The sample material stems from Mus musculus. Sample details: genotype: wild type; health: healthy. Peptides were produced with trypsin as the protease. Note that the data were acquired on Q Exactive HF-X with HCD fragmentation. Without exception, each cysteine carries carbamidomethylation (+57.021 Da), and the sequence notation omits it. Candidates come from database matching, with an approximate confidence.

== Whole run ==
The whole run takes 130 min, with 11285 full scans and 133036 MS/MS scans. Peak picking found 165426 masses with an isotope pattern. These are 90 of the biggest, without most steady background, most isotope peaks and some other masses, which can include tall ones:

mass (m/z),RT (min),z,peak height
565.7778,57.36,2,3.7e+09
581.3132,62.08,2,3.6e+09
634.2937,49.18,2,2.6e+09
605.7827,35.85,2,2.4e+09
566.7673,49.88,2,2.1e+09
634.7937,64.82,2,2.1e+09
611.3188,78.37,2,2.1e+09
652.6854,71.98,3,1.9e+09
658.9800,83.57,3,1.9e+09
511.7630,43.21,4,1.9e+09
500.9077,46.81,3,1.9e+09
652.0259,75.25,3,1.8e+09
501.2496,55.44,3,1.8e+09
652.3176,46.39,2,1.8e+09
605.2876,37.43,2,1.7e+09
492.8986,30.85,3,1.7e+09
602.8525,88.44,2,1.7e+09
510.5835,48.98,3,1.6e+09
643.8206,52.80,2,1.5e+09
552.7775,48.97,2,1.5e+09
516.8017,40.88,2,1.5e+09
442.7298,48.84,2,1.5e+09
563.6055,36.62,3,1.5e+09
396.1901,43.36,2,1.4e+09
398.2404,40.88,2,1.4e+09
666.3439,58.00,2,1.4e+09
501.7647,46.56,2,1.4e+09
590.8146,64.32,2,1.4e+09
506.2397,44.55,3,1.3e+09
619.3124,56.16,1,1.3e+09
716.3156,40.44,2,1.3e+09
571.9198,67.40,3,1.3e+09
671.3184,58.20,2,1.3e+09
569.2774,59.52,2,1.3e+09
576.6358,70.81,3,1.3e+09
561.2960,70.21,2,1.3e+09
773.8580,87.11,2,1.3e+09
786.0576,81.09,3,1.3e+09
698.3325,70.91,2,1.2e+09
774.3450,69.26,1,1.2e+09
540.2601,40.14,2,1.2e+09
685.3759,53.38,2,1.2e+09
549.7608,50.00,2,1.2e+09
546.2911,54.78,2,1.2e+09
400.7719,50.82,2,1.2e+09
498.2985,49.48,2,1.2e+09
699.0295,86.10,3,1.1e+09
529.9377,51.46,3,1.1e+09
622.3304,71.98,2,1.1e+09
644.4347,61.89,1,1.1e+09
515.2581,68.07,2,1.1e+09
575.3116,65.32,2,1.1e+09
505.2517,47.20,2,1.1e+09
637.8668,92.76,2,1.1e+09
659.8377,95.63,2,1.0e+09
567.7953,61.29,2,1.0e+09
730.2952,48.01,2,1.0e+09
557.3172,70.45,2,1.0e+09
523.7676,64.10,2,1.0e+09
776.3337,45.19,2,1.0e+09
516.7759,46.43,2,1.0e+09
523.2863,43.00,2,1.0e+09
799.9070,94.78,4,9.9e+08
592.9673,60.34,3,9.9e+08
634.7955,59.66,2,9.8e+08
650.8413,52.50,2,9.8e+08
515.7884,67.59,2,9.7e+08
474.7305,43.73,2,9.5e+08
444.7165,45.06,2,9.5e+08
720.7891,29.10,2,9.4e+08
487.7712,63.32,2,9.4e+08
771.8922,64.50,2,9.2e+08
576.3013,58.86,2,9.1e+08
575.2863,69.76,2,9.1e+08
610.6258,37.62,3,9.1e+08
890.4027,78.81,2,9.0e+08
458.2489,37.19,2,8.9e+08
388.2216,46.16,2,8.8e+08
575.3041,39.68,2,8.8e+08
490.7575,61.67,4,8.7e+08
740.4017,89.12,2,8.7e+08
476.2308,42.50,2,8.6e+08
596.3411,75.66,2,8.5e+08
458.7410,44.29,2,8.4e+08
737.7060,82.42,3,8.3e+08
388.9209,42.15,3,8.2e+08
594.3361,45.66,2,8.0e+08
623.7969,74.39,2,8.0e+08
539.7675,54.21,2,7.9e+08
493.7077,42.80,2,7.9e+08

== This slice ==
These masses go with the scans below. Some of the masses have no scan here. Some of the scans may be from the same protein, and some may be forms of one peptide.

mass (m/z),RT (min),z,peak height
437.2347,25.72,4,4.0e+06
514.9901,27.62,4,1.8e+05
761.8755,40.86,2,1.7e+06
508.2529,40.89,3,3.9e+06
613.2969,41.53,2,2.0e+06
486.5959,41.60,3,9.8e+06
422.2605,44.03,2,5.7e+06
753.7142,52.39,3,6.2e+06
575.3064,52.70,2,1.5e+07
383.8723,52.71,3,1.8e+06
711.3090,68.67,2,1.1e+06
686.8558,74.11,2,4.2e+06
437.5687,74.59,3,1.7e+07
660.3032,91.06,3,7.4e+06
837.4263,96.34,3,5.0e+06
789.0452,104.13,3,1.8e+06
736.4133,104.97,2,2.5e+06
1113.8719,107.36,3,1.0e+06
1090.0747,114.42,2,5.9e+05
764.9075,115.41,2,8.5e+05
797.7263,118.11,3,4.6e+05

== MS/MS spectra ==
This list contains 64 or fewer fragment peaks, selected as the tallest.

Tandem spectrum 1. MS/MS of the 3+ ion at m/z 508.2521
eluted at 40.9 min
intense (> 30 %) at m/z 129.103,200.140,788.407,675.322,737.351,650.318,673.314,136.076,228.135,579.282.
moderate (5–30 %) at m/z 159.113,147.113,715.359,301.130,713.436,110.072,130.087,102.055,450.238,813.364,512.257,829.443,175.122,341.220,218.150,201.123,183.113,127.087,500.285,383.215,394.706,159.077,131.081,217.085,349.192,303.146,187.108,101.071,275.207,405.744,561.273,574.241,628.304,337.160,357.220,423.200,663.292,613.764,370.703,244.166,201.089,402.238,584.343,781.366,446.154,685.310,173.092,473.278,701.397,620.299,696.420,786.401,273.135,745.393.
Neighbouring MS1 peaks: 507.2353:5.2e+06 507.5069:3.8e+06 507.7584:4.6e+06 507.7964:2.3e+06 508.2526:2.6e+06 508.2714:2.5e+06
Interpretation: VKNSEDLSAETMAK, high
Protein: Protein phosphatase methylesterase 1 (Ppme1, Q8BVQ5)
Fragment assignments: imm E = 102.055; y1-H2O = 129.103; y1-NH3 = 130.087; y1 = 147.113; y2-H2O = 200.140; y2-NH3 = 201.123; y2 = 218.150; b6(2+) = 337.160; y3 = 349.192; internal NSED = 446.154; y4 = 450.238; y5-H2O = 561.273; y5 = 579.282; y6 = 650.318; b6 = 673.314; y7 = 737.351; b7 = 786.401

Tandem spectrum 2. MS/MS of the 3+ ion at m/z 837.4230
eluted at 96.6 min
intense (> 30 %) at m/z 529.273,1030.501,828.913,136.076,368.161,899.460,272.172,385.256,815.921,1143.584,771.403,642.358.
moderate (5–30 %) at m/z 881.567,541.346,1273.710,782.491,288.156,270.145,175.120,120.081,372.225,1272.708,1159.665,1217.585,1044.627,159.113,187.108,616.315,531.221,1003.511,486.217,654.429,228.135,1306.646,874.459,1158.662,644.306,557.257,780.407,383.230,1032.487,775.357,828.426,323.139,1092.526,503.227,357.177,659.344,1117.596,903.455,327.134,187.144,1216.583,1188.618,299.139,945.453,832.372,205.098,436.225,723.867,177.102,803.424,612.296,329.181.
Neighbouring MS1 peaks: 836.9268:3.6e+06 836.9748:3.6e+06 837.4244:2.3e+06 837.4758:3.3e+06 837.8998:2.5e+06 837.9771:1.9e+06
Interpretation: GHHTDVANIFPATFVTAEMVPQK, low
Protein: Hephaestin (Heph, Q9Z0Z4), if the peptide is right
Fragment assignments: imm F = 120.081; y3 = 372.225; b8 = 832.372; y8 = 903.455; b9 = 945.453; b10 = 1092.526
Probable second peptide in the scan: SVTLNNYVQLGVLPR (2+), giving y1 = 175.120; b2 = 187.108; y2 = 272.172; b3 = 288.156; y3 = 385.256; y5 = 541.346; y6 = 654.429; y7 = 782.491; y9 = 1044.627; y10 = 1158.662; y11 = 1272.708

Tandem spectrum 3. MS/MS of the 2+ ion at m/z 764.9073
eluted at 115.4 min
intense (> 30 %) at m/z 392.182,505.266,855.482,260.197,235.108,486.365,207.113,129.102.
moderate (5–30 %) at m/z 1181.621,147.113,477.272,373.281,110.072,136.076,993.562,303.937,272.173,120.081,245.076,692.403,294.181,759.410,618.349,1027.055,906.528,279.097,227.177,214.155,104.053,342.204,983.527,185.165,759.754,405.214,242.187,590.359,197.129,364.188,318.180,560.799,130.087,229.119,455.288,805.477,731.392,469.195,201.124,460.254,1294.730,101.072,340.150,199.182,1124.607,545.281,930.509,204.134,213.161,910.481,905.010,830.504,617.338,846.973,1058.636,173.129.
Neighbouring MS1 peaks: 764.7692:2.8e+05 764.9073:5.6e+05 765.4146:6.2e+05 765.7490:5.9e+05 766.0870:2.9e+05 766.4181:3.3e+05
Interpretation: AYLGMSTLGDLIFK, high
Protein: Symplekin (Sympk, Q80X82)
Fragment assignments: imm M = 104.053; imm F = 120.081; y1-H2O = 129.102; y1-NH3 = 130.087; imm Y = 136.076; y1 = 147.113; a2 = 207.113; b2 = 235.108; y2 = 294.181; internal DLI = 342.204; b4 = 405.214; y5-NH3 = 618.349; y6 = 692.403; y7 = 805.477; y8 = 906.528; y9 = 993.562; y10 = 1124.607; y11 = 1181.621; y12 = 1294.730

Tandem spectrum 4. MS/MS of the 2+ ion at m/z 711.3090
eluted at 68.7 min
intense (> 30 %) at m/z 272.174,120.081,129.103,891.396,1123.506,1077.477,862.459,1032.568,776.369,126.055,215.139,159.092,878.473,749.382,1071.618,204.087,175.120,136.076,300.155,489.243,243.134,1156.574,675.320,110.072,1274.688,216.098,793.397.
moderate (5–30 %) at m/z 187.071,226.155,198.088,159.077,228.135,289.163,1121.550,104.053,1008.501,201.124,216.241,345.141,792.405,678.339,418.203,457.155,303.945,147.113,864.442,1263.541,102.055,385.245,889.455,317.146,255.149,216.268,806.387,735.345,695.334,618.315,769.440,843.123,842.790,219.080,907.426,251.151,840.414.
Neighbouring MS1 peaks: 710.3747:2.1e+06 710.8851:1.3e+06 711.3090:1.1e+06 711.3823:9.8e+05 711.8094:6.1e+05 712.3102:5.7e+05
Interpretation: ASGEWDTWAENR, high
Protein: SH3 domain-containing protein 19 (Sh3d19, Q91X43)
Fragment assignments: imm E = 102.055; b2 = 159.077; imm W = 159.092; y1 = 175.120; b3-H2O = 198.088; b3 = 216.098; y2 = 289.163; a4 = 317.146; b4 = 345.141; y3 = 418.203; y4 = 489.243; y5 = 675.320; y6 = 776.369; y7 = 891.396; y8 = 1077.477; y10 = 1263.541

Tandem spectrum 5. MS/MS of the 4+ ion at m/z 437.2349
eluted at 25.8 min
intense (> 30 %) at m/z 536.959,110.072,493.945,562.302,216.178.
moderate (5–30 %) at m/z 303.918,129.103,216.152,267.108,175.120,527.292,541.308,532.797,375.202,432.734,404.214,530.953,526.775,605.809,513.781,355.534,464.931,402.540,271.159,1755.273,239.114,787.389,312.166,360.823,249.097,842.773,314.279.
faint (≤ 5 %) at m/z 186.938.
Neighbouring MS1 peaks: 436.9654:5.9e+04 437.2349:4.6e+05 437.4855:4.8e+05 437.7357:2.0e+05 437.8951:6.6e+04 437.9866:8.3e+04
Interpretation: HESLRPGGQSRPPTAR, fairly high
Protein: DCC-interacting protein 13-alpha (Appl1, Q8K3H0)
Fragment assignments: imm H = 110.072; y1 = 175.120; a2 = 239.114; b2-H2O = 249.097; b2 = 267.108; y5(2+) = 271.159; b5(2+) = 312.166; y11(3+) = 375.202; b11(3+) = 402.540; precursor-H2O(4+) = 432.734; y13(3+) = 464.931; y14(3+) = 493.945; y10(2+) = 513.781; y15(3+) = 536.959; y5 = 541.308; y11(2+) = 562.302

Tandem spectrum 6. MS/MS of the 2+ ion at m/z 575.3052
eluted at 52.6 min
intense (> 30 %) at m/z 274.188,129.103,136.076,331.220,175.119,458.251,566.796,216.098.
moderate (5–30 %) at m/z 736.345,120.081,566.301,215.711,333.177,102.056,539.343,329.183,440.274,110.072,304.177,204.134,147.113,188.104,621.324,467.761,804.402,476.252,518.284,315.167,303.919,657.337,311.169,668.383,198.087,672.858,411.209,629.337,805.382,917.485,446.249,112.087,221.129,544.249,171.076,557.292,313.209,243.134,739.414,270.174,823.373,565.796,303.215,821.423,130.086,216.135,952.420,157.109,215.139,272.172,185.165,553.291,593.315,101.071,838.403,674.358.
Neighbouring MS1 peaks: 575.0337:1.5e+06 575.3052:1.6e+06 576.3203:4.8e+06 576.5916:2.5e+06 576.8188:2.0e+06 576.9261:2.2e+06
Interpretation: NTLFIDDRR, high
Protein: Acid ceramidase (Asah1, Q9WV54)
Fragment assignments: imm R-NH3 = 112.087; imm F = 120.081; y1-H2O = 157.109; y1 = 175.119; a2 = 188.104; b2-H2O = 198.087; b2 = 216.098; b3-H2O = 311.169; y2-H2O = 313.209; b3 = 329.183; y2 = 331.220; y3 = 446.249; y7(2+) = 467.761; b4 = 476.252; y8(2+) = 518.284; y4-NH3 = 544.249; precursor-H2O(2+) = 566.301; precursor-NH3(2+) = 566.796; y5-NH3 = 657.337; y5 = 674.358; y6-NH3 = 804.402; y6 = 821.423; y7-NH3 = 917.485

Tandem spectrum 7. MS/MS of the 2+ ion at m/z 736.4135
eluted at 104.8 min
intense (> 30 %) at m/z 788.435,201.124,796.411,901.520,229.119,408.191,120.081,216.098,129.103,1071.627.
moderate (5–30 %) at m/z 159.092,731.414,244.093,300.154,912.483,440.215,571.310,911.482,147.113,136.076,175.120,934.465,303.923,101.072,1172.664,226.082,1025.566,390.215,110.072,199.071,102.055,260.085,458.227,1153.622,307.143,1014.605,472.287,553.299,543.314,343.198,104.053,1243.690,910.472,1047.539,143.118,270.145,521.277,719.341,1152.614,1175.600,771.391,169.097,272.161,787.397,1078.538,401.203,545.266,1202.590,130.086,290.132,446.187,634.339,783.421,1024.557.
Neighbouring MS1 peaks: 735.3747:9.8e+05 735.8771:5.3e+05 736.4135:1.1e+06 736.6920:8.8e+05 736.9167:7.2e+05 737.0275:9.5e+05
Interpretation: DIATGLIGPLITCK, high
Protein: Hephaestin (Heph, Q9Z0Z4)
Fragment assignments: y1-H2O = 129.103; y1-NH3 = 130.086; y1 = 147.113; a2 = 201.124; b2 = 229.119; a3 = 272.161; b3 = 300.154; y2 = 307.143; internal IATG = 343.198; b4 = 401.203; y3 = 408.191; b5-H2O = 440.215; b5 = 458.227; y4 = 521.277; a6 = 543.314; b6-H2O = 553.299; b6 = 571.310; y6 = 731.414; y7 = 788.435; y8 = 901.520; y9 = 1014.605; y10 = 1071.627; y11 = 1172.664

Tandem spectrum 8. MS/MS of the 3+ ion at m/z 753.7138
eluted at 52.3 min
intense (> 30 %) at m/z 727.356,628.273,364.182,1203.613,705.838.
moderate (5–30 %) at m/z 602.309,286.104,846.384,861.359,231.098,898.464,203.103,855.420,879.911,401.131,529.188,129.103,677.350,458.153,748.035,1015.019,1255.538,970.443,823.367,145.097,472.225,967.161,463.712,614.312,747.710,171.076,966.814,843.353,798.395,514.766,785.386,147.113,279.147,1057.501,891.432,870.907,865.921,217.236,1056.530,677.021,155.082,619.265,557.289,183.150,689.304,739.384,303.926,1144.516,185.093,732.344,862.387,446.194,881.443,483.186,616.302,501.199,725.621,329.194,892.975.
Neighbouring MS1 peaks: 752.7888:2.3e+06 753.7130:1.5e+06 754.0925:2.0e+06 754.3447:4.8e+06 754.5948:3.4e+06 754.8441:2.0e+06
Interpretation: no peptide assigned

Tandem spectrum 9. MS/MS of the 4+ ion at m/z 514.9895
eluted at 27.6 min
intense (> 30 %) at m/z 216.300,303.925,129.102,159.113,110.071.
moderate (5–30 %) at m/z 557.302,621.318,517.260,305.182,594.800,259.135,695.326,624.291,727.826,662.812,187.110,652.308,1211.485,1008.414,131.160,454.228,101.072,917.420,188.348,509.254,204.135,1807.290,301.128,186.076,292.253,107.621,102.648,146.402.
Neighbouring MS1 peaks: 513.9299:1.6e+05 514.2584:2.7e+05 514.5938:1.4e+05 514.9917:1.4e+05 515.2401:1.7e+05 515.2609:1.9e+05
Interpretation: SVNHETSGGRPMAESPDTGK, fairly high
Protein: SH3 domain-containing protein 19 (Sh3d19, Q91X43)
Fragment assignments: imm H = 110.071; y1-H2O = 129.102; a2 = 159.113; b2 = 187.110; y2 = 204.135; y5(2+) = 259.135; y3 = 305.182; y5 = 517.260; y18(3+) = 624.291; b13(2+) = 662.812; y14(2+) = 695.326; y9-H2O = 917.420

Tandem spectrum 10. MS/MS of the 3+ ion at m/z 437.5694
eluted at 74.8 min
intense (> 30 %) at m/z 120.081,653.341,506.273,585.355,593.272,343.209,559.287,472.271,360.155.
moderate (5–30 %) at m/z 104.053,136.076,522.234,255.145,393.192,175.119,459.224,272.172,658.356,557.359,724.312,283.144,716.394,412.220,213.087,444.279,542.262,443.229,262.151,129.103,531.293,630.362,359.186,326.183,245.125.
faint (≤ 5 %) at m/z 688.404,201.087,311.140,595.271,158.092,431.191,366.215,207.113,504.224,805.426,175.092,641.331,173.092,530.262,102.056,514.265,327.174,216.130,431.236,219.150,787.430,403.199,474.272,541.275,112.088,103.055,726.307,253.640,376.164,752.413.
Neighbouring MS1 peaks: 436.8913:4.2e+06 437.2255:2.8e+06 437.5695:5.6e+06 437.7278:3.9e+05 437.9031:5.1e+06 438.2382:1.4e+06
Interpretation: KAPDFVFYAPR, high
Protein: Moesin (Msn, P26041) (or a close relative)
Fragment assignments: imm R-NH3 = 112.088; imm F = 120.081; imm Y = 136.076; y1-NH3 = 158.092; y1 = 175.119; internal PD = 213.087; y4-NH3(2+) = 245.125; y4(2+) = 253.640; y2-NH3 = 255.145; y2 = 272.172; internal FY-CO = 283.144; internal FY = 311.140; y3-NH3 = 326.183; y5(2+) = 327.174; y3 = 343.209; internal PDF = 360.155; b4 = 412.220; internal APDF = 431.191; internal PDFV = 459.224; y4 = 506.273; a5 = 531.293; b5-H2O = 541.275; b5-NH3 = 542.262; b5 = 559.287; a6 = 630.362; b6-NH3 = 641.331; y5 = 653.341; b6 = 658.356; y6 = 752.413; b7 = 805.426
Probable second peptide in the scan: RMALLMAEMSR (3+), giving y2 = 262.151; b3 = 359.186; y3 = 393.192; b4 = 472.271; y4 = 522.234; b5 = 585.355; y5 = 593.272; b6 = 716.394; y6 = 724.312; b7 = 787.430

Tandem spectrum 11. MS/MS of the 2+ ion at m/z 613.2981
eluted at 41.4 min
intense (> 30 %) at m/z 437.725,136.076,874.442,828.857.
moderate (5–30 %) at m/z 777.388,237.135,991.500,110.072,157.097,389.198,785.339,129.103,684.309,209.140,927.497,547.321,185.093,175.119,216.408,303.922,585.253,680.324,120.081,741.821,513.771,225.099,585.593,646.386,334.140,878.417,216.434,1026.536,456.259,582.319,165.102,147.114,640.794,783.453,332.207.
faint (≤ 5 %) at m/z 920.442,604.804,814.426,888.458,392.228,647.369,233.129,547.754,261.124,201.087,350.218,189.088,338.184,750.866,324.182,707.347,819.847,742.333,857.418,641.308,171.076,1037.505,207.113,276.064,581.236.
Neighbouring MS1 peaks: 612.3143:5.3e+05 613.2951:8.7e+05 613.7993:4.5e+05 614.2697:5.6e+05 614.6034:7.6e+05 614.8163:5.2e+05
Interpretation: STYPPSGPTYR, high
Protein: Acid ceramidase (Asah1, Q9WV54)
Fragment assignments: imm Y = 136.076; b2-H2O = 171.076; y1 = 175.119; b2 = 189.088; b3-H2O = 334.140; y2 = 338.184; y7(2+) = 389.198; y8(2+) = 437.725; y7 = 777.388; y8-NH3 = 857.418; y8 = 874.442; y9 = 1037.505

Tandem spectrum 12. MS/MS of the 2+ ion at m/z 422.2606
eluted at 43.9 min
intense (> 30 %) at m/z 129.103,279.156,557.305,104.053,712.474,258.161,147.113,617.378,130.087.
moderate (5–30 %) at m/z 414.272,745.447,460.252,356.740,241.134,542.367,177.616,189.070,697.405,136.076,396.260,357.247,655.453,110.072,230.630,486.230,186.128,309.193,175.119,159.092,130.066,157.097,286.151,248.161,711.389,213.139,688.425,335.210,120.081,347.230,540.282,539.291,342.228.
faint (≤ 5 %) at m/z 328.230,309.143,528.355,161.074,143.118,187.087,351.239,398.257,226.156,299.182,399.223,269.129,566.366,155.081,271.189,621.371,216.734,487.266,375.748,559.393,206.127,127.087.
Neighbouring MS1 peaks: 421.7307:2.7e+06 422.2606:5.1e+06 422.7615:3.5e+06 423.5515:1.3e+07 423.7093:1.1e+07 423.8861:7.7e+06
Interpretation: MGLKGPLK, high
Protein: Isocitrate dehydrogenase [NAD] subunit alpha, mitochondrial (Idh3a, Q9D6R2)
Fragment assignments: imm M = 104.053; y1-H2O = 129.103; y1-NH3 = 130.087; y1 = 147.113; a2 = 161.074; b2 = 189.070; y6(2+) = 328.230; y7(2+) = 356.740; y3 = 357.247; y4-H2O = 396.260; y4 = 414.272; b5 = 487.266; y5 = 542.367; y6 = 655.453; b7 = 697.405; y7 = 712.474

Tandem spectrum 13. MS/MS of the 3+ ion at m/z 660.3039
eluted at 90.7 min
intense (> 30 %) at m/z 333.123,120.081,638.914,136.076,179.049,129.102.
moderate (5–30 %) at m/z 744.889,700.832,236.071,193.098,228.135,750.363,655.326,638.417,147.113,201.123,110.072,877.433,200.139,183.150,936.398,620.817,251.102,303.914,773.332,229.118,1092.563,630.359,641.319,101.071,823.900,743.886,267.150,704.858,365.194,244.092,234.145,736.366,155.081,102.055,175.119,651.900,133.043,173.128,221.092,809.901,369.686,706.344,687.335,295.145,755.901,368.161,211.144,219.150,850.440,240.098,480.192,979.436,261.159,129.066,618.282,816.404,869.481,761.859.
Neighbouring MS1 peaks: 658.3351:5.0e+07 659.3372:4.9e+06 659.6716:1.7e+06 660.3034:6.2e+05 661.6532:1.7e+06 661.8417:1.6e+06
Interpretation: HRFAEPIGGFQCVFPGC, fairly high
Protein: Protein phosphatase methylesterase 1 (Ppme1, Q8BVQ5)
Fragment assignments: imm Q = 101.071; imm E = 102.055; imm H = 110.072; imm F = 120.081; imm C(cam) = 133.043; y1 = 179.049; internal IGG = 228.135; y2 = 236.071; y3 = 333.123; b6(2+) = 369.686; y4 = 480.192; b11(2+) = 620.817; b5 = 641.319; b12(2+) = 700.832; b13(2+) = 750.363; b14(2+) = 823.900

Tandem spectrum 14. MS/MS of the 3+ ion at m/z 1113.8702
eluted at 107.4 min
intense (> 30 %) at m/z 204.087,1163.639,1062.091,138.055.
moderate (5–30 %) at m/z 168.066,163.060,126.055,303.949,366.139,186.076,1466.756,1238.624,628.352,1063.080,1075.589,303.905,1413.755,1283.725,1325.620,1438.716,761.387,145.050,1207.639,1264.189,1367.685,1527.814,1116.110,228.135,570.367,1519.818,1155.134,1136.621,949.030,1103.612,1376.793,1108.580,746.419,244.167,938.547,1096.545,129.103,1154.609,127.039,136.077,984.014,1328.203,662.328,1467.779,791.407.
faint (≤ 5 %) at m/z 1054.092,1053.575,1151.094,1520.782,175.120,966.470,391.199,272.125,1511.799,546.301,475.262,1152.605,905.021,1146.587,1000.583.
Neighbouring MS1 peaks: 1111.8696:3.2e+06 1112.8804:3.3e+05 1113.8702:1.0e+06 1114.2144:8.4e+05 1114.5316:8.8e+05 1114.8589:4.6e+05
Interpretation: N(+1216.42)LSFATIYDVLSTKPVLNK, fairly high
Protein: Acid ceramidase (Asah1, Q9WV54)
Fragment assignments: y1-H2O = 129.103; imm Y = 136.077; HexNAc fragment oxonium = 138.055; HexNAc-2H2O oxonium = 168.066; HexNAc-H2O oxonium = 186.076; HexNAc oxonium = 204.087; b2 = 228.135; HexHexNAc oxonium = 366.139; y5 = 570.367; y16(2+) = 905.021; Y0(2+) = 1062.091; Y1(2+) = 1163.639; y12 = 1376.793

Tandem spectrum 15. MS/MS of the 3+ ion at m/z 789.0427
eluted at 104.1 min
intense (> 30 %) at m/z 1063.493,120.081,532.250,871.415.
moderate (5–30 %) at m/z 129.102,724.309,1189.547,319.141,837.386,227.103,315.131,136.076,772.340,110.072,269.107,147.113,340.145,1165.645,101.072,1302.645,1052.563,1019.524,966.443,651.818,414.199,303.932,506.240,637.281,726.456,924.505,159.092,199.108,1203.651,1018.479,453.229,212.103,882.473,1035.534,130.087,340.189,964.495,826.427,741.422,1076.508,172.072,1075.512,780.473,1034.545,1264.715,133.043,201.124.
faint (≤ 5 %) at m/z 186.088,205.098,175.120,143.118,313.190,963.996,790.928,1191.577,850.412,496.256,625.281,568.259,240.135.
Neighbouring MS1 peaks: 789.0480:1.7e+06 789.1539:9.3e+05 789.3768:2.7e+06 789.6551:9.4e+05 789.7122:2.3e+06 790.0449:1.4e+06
Interpretation: MHAIN(+0.98)GFVFGNLPELSMCAQK, high
Protein: Hephaestin (Heph, Q9Z0Z4)
Fragment assignments: imm Q = 101.072; imm H = 110.072; imm F = 120.081; y1-H2O = 129.102; y1-NH3 = 130.087; imm C(cam) = 133.043; y1 = 147.113; internal GN = 172.072; internal PE-CO = 199.108; internal LS = 201.124; internal GF = 205.098; internal PE = 227.103; b2 = 269.107; y5(2+) = 319.141; b3 = 340.145; internal LPE = 340.189; b4 = 453.229; y4 = 506.240; y9(2+) = 532.250; b5 = 568.259; b6 = 625.281; y5 = 637.281; b12(2+) = 651.818; y6 = 724.309; b7 = 772.340; y7 = 837.386; b8 = 871.415; y8 = 966.443; b9 = 1018.479; y9 = 1063.493; b10 = 1075.512; b10 M+1 = 1076.508; b11 = 1189.547; b12 = 1302.645

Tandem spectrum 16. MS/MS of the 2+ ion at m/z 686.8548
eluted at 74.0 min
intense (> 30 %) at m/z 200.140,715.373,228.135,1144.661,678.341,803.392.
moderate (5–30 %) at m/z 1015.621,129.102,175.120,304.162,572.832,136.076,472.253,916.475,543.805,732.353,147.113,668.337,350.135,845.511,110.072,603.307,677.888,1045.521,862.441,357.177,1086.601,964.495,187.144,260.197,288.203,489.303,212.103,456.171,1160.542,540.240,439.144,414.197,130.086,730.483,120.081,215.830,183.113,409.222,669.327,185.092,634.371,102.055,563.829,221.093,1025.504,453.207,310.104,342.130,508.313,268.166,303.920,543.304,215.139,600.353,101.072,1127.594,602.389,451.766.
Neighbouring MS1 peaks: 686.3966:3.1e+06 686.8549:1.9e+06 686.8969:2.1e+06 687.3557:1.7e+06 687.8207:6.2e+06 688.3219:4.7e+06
Interpretation: RIAEFAFEYAR, low
Protein: Isocitrate dehydrogenase [NAD] subunit alpha, mitochondrial (Idh3a, Q9D6R2), if the peptide is right
Fragment assignments: imm E = 102.055; imm F = 120.081; imm Y = 136.076; y1 = 175.120; y3 = 409.222; precursor-NH3(2+) = 678.341; b8 = 964.495
Probable second peptide in the scan: NIEGIDKLTQLK (2+), giving y1 = 147.113; b2 = 228.135; y2 = 260.197; b3 = 357.177; b4 = 414.197; y4 = 489.303; y5 = 602.389; y6 = 730.483; y7 = 845.511; y9 = 1015.621; y10 = 1144.661

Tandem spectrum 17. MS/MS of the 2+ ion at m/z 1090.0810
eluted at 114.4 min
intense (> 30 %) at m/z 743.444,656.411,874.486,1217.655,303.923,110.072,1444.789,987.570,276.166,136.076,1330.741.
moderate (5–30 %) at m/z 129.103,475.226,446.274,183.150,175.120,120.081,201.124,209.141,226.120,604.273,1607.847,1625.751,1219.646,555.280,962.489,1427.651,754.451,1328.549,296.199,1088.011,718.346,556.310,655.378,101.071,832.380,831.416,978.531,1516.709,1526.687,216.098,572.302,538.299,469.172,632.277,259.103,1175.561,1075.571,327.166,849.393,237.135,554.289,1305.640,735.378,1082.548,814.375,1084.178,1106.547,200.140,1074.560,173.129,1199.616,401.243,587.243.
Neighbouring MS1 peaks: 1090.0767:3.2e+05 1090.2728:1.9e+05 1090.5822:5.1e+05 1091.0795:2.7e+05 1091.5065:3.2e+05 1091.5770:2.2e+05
Interpretation: LSISGNYNLETLMSPLGITR, high
Protein: Alpha-1-antitrypsin 1-5 (Serpina1e, Q00898)
Fragment assignments: imm Y = 136.076; a2 = 173.129; y1 = 175.120; b2 = 201.124; internal SGN = 259.103; y2 = 276.166; b3-H2O = 296.199; b4 = 401.243; y4 = 446.274; internal ETLM = 475.226; b6-H2O = 554.289; b6-NH3 = 555.280; b6 = 572.302; y6 = 656.411; b7-NH3 = 718.346; b7 = 735.378; y7 = 743.444; b8-H2O = 831.416; b8-NH3 = 832.380; y8 = 874.486; b9 = 962.489; y9 = 987.570; b11-NH3 = 1175.561; y11 = 1217.655; y12 = 1330.741; y13 = 1444.789; y14 = 1607.847

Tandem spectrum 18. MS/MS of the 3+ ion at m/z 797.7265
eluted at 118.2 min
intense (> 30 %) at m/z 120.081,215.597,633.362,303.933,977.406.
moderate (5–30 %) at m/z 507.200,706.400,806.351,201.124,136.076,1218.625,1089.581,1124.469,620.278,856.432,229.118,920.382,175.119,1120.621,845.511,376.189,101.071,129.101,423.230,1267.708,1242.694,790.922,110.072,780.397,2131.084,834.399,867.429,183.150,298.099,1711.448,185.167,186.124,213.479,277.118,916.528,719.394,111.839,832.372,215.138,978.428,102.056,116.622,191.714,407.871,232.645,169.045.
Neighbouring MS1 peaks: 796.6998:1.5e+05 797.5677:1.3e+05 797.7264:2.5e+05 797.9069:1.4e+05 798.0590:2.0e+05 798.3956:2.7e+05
Interpretation: KFFPSVPLFGFFGNGEIGCDR, high
Protein: F-box only protein 22 (Fbxo22, Q78JE5)
Fragment assignments: imm E = 102.056; imm F = 120.081; y1 = 175.119; y4 = 507.200; y5 = 620.278; b6 = 706.400; y7 = 806.351; y15-H2O(2+) = 834.399; b8 = 916.528; y8 = 920.382; y9 = 977.406; b10 = 1120.621; y10 = 1124.469; b11 = 1267.708

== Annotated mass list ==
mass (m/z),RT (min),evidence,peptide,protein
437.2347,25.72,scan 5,HESLRPGGQSRPPTAR,Appl1
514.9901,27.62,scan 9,SVNHETSGGRPMAESPDTGK,Sh3d19
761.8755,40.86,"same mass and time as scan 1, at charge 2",VKNSEDLSAETMAK,Ppme1
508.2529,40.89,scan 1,VKNSEDLSAETMAK,Ppme1
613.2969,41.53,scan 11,STYPPSGPTYR,Asah1
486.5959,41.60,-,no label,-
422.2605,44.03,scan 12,MGLKGPLK,Idh3a
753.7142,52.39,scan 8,no label,-
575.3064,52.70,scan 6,NTLFIDDRR,Asah1
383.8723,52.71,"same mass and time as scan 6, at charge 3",NTLFIDDRR,Asah1
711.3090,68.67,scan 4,ASGEWDTWAENR,Sh3d19
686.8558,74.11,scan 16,RIAEFAFEYAR (uncertain),"Idh3a, if the peptide is right"
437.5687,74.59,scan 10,KAPDFVFYAPR,Msn (or a close relative)
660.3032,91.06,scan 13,HRFAEPIGGFQCVFPGC,Ppme1
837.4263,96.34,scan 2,GHHTDVANIFPATFVTAEMVPQK (uncertain),"Heph, if the peptide is right"
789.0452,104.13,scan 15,MHAIN(+0.98)GFVFGNLPELSMCAQK,Heph
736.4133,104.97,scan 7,DIATGLIGPLITCK,Heph
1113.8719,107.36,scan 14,N(+1216.42)LSFATIYDVLSTKPVLNK,Asah1
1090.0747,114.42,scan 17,LSISGNYNLETLMSPLGITR,Serpina1e
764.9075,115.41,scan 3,AYLGMSTLGDLIFK,Sympk
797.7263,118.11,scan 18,KFFPSVPLFGFFGNGEIGCDR,Fbxo22

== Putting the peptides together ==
- Scans 1 and 13: 2 peptides of Protein phosphatase methylesterase 1 (Ppme1, Q8BVQ5). These scans cover residues 120-133 and 370-386 of its 386 residues.
- Scans 4 and 9: 2 peptides of SH3 domain-containing protein 19 (Sh3d19, Q91X43). These scans cover residues 64-75 and 114-133 of its 789 residues.
- Scans 6, 11 and 14: 3 peptides of Acid ceramidase (Asah1, Q9WV54). These scans cover residues 33-43, 325-333 and 347-365 of its 394 residues.
- Scans 7 and 15: 2 peptides of Hephaestin (Heph, Q9Z0Z4). These scans cover residues 194-207 and 268-288 of its 1157 residues. Scan 2 may belong here too.